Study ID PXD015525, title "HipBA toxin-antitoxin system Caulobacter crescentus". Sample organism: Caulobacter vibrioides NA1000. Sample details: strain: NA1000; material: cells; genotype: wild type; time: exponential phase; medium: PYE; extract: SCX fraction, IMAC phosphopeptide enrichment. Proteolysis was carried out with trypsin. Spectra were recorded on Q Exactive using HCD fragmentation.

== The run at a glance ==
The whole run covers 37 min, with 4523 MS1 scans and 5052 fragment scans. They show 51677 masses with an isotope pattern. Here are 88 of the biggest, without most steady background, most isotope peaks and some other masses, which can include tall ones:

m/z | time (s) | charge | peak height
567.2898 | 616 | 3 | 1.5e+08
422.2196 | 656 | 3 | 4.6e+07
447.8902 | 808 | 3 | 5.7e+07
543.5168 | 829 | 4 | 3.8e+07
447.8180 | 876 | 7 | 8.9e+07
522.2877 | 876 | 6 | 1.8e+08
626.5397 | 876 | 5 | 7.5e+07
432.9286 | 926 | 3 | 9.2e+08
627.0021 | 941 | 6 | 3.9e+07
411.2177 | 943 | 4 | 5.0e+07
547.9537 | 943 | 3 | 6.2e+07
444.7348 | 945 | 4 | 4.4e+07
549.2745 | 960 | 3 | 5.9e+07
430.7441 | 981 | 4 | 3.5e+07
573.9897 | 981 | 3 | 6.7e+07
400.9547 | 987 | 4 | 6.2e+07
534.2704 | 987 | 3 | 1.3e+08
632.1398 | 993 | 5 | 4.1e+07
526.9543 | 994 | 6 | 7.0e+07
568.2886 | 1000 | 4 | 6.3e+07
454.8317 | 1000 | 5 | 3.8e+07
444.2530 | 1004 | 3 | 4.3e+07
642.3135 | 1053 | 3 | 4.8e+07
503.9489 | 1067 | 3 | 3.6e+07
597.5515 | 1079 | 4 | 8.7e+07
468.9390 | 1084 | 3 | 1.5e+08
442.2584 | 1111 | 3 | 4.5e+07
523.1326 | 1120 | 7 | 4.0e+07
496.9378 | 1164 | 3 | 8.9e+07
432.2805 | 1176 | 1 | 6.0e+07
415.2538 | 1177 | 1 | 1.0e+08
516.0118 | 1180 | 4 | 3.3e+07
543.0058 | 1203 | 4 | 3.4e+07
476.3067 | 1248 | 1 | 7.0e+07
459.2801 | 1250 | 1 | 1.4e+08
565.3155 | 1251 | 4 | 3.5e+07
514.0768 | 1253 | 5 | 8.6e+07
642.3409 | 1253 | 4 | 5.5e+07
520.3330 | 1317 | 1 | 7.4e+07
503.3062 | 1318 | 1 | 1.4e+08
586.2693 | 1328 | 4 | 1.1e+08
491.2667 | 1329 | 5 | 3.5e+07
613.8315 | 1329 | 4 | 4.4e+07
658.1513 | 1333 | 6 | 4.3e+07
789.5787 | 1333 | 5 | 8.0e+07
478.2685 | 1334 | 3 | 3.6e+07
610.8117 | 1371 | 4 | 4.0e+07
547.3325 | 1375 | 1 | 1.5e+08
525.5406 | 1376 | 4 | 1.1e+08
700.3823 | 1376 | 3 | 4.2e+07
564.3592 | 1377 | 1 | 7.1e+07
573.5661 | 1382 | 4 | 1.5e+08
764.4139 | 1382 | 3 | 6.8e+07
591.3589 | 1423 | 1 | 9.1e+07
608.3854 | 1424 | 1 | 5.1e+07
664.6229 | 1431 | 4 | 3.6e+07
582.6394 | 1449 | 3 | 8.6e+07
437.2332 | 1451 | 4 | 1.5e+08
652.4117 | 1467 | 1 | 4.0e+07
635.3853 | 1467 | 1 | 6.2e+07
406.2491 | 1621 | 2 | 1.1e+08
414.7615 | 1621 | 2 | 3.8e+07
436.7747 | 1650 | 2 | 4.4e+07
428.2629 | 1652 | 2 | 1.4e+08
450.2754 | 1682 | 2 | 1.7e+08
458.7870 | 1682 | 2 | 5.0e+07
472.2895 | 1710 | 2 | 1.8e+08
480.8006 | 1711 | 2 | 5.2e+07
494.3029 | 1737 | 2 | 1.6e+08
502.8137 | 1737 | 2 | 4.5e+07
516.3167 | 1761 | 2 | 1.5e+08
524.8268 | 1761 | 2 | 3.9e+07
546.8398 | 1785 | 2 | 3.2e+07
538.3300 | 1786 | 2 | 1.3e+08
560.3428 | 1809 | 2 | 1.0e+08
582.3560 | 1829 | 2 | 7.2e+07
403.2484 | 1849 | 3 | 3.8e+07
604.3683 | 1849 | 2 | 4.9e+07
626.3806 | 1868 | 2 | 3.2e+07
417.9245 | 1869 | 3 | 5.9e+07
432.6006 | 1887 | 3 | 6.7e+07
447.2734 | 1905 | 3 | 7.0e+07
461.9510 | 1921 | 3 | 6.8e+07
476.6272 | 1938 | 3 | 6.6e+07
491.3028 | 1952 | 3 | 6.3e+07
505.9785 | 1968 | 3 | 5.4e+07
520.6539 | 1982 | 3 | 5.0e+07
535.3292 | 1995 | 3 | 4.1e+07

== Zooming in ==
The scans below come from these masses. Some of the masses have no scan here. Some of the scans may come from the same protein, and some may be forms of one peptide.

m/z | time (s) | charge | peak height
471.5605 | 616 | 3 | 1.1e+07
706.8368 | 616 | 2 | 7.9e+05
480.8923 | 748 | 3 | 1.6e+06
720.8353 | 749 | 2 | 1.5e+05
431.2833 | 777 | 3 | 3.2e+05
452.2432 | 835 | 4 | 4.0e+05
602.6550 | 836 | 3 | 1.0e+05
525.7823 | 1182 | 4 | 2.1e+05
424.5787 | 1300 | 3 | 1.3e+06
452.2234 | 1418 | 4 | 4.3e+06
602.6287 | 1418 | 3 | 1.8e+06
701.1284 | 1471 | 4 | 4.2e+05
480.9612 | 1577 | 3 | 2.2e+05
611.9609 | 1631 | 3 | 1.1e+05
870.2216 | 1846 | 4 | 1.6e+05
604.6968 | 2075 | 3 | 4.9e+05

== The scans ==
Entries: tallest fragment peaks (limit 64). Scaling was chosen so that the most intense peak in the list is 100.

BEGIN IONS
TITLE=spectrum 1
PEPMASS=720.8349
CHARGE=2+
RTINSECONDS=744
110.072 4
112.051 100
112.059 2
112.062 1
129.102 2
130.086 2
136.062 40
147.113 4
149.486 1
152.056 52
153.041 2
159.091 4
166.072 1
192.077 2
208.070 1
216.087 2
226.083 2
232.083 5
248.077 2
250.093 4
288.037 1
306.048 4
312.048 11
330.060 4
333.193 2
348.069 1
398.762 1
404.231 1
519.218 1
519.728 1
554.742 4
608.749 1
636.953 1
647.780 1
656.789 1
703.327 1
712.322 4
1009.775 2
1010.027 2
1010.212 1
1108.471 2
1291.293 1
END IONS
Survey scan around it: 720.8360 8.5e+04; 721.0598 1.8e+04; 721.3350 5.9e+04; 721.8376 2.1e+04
Assigned peaks: 110.072: Imm-H, 129.102: y1-H2O, 130.086: y1-NH3, 147.113: y1, 159.091: Imm-W, 226.083: b2-H2O, 333.193: y2, 404.231: y3, 519.218: b8++, 554.742: b9++, 647.780: b10++, 712.322: parent-NH3++, 1108.471: b9
Call: [+27.9949]-SQHQNREEAWK
Est. probability: 0.30

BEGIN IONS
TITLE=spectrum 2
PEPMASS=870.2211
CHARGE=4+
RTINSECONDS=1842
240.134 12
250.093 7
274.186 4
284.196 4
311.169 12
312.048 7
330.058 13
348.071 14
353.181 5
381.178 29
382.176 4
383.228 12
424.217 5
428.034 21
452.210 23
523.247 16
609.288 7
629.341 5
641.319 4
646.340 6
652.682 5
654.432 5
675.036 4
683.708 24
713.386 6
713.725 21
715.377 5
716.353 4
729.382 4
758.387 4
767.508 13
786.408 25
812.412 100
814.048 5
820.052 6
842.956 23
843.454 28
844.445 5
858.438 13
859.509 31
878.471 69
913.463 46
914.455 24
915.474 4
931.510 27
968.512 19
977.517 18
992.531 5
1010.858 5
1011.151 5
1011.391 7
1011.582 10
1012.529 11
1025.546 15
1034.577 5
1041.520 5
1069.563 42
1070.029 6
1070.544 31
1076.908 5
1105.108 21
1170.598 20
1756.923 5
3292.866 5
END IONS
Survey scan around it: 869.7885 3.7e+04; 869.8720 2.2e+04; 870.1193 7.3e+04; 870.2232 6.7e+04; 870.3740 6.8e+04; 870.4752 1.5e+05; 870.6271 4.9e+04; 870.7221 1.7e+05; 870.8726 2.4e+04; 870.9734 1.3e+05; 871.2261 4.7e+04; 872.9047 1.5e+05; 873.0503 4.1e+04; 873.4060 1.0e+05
Assigned peaks: 240.134: internal-AAP, 311.169: b9+++, 381.178: internal-PPAD, 383.228: internal-IAPT, 609.288: internal-PPADID, 713.386: b21+++, 786.408: b15++, 812.412: y8, 842.956: b16++, 843.454: b16++ M+1, 878.471: b17++, 913.463: y9, 931.510: b9, 968.512: b19-H2O++, 977.517: b19++, 1012.529: y10, 1025.546: b20-NH3++, 1069.563: y11, 1105.108: b22++, 1170.598: y12
Call: GAAPHERVLPLDTVDIAPTIAAVTGVTPPADIDGK
Est. probability: 0.90

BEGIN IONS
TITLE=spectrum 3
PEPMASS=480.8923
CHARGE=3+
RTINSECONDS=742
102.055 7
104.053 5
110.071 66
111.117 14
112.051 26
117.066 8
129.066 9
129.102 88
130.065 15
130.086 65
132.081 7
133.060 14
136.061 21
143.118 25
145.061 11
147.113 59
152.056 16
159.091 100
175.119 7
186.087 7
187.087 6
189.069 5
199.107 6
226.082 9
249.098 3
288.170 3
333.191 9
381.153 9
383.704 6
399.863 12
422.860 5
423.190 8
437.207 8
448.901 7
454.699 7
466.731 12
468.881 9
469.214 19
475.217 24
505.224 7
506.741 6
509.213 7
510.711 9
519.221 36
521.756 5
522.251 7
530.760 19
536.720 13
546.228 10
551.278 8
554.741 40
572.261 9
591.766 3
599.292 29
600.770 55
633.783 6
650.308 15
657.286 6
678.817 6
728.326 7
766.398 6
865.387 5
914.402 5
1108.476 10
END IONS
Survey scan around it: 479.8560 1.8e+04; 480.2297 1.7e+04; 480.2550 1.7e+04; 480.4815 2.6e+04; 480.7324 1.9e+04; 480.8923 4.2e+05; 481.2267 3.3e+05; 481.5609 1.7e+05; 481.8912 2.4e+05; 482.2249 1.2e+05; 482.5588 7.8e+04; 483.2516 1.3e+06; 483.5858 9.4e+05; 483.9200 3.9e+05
Assigned peaks: 102.055: Imm-E, 110.071: Imm-H, 129.102: y1-H2O, 130.086: y1-NH3, 147.113: y1, 159.091: Imm-W, 226.082: b2-H2O, 333.191: y2, 381.153: b3, 399.863: y9+++, 454.699: b7++, 466.731: y7++, 475.217: parent-NH3+++, 509.213: b4, 510.711: b8-NH3++, 519.221: b8++, 521.756: y8-H2O++, 522.251: y8-NH3++, 530.760: y8++, 546.228: b9-NH3++, 554.741: b9++, 599.292: y9++, 1108.476: b9
Call: [+27.9949]-SQHQNREEAWK
Est. probability: 0.85

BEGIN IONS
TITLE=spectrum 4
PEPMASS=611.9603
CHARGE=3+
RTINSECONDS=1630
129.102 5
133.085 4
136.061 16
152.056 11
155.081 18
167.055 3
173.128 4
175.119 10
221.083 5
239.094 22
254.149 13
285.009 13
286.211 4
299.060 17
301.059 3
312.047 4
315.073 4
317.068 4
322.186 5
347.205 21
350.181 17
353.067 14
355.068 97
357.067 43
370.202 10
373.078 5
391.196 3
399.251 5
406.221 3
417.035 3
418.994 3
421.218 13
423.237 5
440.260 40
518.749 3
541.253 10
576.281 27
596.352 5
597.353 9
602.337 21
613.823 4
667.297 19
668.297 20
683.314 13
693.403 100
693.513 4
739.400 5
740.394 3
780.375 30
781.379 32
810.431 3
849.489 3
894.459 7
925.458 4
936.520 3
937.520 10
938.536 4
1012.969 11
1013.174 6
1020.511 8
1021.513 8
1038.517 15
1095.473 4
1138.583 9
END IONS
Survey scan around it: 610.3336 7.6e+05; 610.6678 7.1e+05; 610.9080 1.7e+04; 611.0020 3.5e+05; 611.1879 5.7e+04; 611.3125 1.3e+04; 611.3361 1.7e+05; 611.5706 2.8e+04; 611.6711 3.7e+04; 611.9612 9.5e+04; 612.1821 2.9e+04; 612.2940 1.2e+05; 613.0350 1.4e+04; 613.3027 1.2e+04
Assigned peaks: 175.119: y1, 322.186: a3, 350.181: b3, 370.202: y6++, 421.218: b4, 518.749: y9-H2O++, 541.253: y14+++, 576.281: y10++, 602.337: y5, 683.314: b6, 739.400: y6, 780.375: b7, 810.431: y7, 925.458: y8, 1095.473: b10
Call: [+27.9949]-ALHAFDPEDAHGWAIR
Est. probability: 0.75

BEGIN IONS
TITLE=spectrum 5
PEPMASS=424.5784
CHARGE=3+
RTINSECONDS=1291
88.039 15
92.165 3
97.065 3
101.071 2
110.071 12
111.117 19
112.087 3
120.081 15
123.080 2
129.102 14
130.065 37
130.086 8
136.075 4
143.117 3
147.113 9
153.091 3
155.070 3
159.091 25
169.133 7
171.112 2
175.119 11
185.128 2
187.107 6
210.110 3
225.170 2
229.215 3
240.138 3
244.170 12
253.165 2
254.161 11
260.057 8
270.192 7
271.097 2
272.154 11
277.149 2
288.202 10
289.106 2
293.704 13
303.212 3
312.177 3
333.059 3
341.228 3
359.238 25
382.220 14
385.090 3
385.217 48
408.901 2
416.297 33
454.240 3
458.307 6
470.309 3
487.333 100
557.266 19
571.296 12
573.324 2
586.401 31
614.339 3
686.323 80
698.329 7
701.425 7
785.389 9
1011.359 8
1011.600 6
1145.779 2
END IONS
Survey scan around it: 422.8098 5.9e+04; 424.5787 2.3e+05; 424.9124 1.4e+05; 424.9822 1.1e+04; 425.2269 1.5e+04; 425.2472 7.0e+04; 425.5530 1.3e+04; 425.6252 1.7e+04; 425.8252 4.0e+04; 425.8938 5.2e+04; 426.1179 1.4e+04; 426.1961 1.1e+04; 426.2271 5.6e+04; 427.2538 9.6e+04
Assigned peaks: 88.039: Imm-D, 112.087: Imm-R-NH3, 129.102: y1-H2O, 130.086: y1-NH3, 143.117: internal-VA-CO, 147.113: y1, 159.091: Imm-W, 171.112: internal-VA, 185.128: internal-AL, 244.170: y4++, 253.165: b2-NH3, 270.192: b2, 277.149: b4-H2O++, 293.704: y5++, 303.212: y2, 341.228: internal-ALR, 385.217: b3, 416.297: y3, 470.309: y4-NH3, 487.333: y4, 571.296: b4, 586.401: y5, 686.323: b5, 701.425: y6, 785.389: b6
Call: RLDWDVALRK
Est. probability: 0.99

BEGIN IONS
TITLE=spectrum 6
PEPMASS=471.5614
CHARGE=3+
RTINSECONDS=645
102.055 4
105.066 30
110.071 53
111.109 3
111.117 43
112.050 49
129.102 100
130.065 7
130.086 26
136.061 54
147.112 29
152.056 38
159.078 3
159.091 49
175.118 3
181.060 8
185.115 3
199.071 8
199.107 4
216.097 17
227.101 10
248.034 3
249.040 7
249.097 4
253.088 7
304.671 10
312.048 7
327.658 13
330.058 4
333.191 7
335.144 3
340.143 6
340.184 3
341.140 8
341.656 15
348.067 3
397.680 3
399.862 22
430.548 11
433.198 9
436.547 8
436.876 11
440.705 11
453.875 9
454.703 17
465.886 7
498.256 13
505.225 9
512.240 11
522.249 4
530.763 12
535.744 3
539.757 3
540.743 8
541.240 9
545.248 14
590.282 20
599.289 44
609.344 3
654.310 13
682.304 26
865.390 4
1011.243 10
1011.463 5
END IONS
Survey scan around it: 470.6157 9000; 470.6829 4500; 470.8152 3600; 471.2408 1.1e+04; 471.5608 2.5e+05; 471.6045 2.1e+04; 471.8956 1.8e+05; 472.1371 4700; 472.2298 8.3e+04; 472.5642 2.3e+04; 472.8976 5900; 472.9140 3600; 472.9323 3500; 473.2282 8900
Relative to scan 3, the neutral mass is about 27.99 Da lighter. The peaks in common include that scan's y1, y2, y8++, y9++ and y9+++. Moved by the same mass, divided by the ion's charge: scan 3's b7++ to 440.705, b8++ to 505.225, b9++ to 540.743.
Assigned peaks: 102.055: Imm-E, 110.071: Imm-H, 129.102: y1-H2O, 130.086: y1-NH3, 147.112: y1, 159.091: Imm-W, 199.071: b2-NH3, 216.097: b2, 333.191: y2, 335.144: b3-H2O, 399.862: y9+++, 440.705: b7++, 465.886: parent-NH3+++, 505.225: b8++, 522.249: y8-NH3++, 530.763: y8++, 540.743: b9++, 541.240: b9++ M+1, 590.282: y9-H2O++, 599.289: y9++, 654.310: y10-H2O++
Call: SQHQNREEAWK
Est. probability: 0.99

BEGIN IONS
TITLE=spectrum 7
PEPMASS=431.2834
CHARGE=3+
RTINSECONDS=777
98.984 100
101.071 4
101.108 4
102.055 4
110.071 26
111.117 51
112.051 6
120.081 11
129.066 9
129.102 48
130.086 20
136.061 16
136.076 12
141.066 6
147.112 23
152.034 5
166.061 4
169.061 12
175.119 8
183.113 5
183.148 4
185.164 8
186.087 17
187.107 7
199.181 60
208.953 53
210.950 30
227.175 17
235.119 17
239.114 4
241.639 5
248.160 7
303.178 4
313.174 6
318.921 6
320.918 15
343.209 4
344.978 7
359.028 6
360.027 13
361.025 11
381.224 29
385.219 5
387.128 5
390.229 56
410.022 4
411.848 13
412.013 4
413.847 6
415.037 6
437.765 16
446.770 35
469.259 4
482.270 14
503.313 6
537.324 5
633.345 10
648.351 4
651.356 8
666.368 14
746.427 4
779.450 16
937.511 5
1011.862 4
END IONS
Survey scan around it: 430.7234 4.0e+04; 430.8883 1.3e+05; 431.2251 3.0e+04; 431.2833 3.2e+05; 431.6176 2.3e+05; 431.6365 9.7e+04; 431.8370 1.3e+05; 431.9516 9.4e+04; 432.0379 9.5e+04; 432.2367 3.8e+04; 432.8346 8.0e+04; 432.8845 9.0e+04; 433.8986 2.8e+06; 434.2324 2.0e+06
Assigned peaks: no assignments
Call: no reliable match

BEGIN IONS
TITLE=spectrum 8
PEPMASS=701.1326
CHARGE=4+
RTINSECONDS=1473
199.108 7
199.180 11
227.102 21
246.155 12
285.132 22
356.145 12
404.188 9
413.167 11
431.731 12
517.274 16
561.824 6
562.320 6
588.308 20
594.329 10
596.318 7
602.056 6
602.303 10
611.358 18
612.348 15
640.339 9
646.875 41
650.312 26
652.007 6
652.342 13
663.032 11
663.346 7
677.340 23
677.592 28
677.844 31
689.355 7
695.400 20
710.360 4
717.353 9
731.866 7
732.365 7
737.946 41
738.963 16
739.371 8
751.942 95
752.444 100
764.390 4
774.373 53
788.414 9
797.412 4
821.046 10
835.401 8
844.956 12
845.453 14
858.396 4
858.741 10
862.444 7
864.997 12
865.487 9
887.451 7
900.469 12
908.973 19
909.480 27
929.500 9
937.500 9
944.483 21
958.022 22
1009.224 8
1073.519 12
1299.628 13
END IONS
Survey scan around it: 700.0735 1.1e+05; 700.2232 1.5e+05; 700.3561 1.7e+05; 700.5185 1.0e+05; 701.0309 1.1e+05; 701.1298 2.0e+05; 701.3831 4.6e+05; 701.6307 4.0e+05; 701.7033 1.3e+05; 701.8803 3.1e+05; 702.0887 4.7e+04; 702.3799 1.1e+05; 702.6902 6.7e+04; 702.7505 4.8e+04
Assigned peaks: 356.145: internal-PEE, 404.188: y3, 413.167: internal-PEEG, 517.274: y4, 561.824: b11++, 588.308: y5, 611.358: b12++, 646.875: b13++, 650.312: y12++, 695.400: b14++, 717.353: y6, 751.942: b15++, 752.444: b15++ M+1, 774.373: y7, 864.997: b17++, 887.451: y8, 929.500: b18++, 944.483: y9, 958.022: b19++, 1073.519: y10, 1299.628: y12
Call: AADRIRPSAIAVAPIPEEGLGEAINDR
Est. probability: 0.90

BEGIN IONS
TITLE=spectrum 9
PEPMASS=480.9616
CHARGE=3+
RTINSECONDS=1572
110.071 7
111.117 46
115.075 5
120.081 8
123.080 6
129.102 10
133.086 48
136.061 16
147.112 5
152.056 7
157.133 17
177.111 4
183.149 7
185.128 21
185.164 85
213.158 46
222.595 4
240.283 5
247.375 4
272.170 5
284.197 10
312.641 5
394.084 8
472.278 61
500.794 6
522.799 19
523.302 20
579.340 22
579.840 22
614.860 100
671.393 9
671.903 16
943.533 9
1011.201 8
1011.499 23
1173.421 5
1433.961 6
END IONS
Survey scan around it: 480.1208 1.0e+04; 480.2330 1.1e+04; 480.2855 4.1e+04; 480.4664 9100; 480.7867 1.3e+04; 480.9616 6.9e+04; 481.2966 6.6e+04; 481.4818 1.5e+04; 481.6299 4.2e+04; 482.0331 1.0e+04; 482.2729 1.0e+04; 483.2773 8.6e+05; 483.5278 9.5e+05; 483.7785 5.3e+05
Assigned peaks: 120.081: Imm-F, 157.133: internal-LA-CO, 185.128: internal-LA, 185.164: a2, 213.158: b2, 272.170: y2, 284.197: b3, 472.278: y8++, 522.799: y9++, 523.302: y9++ M+1, 579.340: y10++, 579.840: y10++ M+1, 614.860: y11++, 671.393: y12++, 943.533: y8
Call: VLALTPISAFRPR
Est. probability: 0.99

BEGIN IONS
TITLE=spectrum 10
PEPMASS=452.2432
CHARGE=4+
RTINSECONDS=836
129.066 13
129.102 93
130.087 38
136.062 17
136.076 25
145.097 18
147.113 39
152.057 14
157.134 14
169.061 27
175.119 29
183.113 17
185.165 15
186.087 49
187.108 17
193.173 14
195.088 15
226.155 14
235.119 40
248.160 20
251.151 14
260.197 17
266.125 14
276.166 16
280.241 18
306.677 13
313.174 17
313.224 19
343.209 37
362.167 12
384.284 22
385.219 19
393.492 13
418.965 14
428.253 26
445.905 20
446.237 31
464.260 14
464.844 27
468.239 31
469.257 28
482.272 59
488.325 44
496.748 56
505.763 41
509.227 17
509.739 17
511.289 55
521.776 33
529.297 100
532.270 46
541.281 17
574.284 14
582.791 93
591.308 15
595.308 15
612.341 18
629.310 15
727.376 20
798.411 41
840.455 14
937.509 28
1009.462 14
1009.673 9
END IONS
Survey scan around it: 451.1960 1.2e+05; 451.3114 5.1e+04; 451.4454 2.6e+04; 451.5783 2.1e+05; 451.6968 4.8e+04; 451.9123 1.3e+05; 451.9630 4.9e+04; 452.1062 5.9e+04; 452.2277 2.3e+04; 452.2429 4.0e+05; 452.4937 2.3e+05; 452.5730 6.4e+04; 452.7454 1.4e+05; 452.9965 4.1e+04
Assigned peaks: 129.102: y1-H2O, 130.087: y1-NH3, 147.113: y1, 183.113: b2-NH3, 260.197: y2, 266.125: internal-AGH, 306.677: y5++, 313.224: b3, 428.253: b4, 468.239: y8++, 496.748: y9++, 511.289: b5-H2O, 529.297: b5, 532.270: y10++, 574.284: y11-NH3++, 582.791: y11++, 612.341: y5, 727.376: y6, 798.411: y7
Call: KAIDTITAGHADSHQLK
Est. probability: 0.99

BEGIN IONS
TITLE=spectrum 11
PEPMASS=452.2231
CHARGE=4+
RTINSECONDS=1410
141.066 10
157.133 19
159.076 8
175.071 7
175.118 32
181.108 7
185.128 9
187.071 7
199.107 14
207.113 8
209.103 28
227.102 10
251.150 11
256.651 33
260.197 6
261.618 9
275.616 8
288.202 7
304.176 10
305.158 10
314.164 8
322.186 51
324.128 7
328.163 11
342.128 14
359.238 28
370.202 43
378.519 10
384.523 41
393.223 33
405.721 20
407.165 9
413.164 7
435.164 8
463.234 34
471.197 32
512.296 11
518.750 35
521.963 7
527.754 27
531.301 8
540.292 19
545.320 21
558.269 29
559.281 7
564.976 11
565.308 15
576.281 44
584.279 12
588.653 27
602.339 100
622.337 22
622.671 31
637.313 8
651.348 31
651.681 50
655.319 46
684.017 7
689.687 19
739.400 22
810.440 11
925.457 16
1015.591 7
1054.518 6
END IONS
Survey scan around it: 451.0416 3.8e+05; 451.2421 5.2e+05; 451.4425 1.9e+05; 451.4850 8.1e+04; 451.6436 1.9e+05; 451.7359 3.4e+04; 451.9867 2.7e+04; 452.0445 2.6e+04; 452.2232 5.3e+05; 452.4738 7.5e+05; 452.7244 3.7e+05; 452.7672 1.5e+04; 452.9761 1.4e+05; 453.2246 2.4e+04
Assigned peaks: 157.133: a2, 159.076: internal-DA-CO, 175.118: y1, 181.108: internal-HA-CO, 185.128: b2, 187.071: internal-DA, 199.107: internal-PE-CO, 209.103: internal-HA, 227.102: internal-PE, 251.150: internal-LH, 288.202: y2, 304.176: b3-H2O, 322.186: b3, 324.128: internal-DAH, 328.163: b6++, 342.128: internal-DPE, 359.238: y3, 370.202: y6++, 384.523: y10+++, 393.223: b4, 405.721: y7++, 413.164: internal-PEDA, 463.234: y8++, 471.197: internal-HAFD, 512.296: a5, 518.750: y9-H2O++, 527.754: y9++, 540.292: b5, 545.320: y4, 576.281: y10++, 602.339: y5, 637.313: b6-H2O, 655.319: b6, 739.400: y6, 810.440: y7, 925.457: y8
Call: ALHAFDPEDAHGWAIR
Est. probability: 0.99

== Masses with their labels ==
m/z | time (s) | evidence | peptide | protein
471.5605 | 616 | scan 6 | SQHQNREEAWK | prfB
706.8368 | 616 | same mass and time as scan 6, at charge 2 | SQHQNREEAWK | prfB
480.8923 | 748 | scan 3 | [+27.9949]-SQHQNREEAWK | prfB
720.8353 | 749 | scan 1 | [+27.9949]-SQHQNREEAWK (only a guess) | prfB, if the peptide is right
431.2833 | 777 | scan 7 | unknown | -
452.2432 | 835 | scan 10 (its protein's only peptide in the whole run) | KAIDTITAGHADSHQLK | Amino acid transporter (A0A0H3C3Q5) (rests on one peptide)
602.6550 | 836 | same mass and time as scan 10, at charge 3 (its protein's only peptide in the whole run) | KAIDTITAGHADSHQLK | Amino acid transporter (A0A0H3C3Q5) (rests on one peptide)
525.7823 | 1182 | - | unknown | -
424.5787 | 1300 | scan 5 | RLDWDVALRK | a variant or close relative of prfB
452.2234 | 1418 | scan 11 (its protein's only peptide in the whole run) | ALHAFDPEDAHGWAIR | Dihydroorotate dehydrogenase (quinone) (A0A0H3C744) (rests on one peptide)
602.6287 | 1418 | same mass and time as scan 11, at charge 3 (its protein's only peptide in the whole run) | ALHAFDPEDAHGWAIR | Dihydroorotate dehydrogenase (quinone) (A0A0H3C744) (rests on one peptide)
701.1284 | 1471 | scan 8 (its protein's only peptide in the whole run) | AADRIRPSAIAVAPIPEEGLGEAINDR | Threonylcarbamoyl-AMP synthase (A0A0H3CDG1) (rests on one peptide)
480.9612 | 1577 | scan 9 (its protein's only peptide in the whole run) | VLALTPISAFRPR | nadK (rests on one peptide)
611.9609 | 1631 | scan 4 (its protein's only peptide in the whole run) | [+27.9949]-ALHAFDPEDAHGWAIR (uncertain) | Dihydroorotate dehydrogenase (quinone) (A0A0H3C744), if the peptide is right (rests on one peptide)
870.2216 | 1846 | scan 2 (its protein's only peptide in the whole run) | GAAPHERVLPLDTVDIAPTIAAVTGVTPPADIDGK | Alkaline phosphatase (A0A0H3CCE1) (rests on one peptide)
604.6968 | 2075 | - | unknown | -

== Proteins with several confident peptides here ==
- Scans 3, 5 and 6: 2 peptides of Peptide chain release factor 2 (prfB, B8GWM3) or of its close relatives. Scan 1 may belong here too.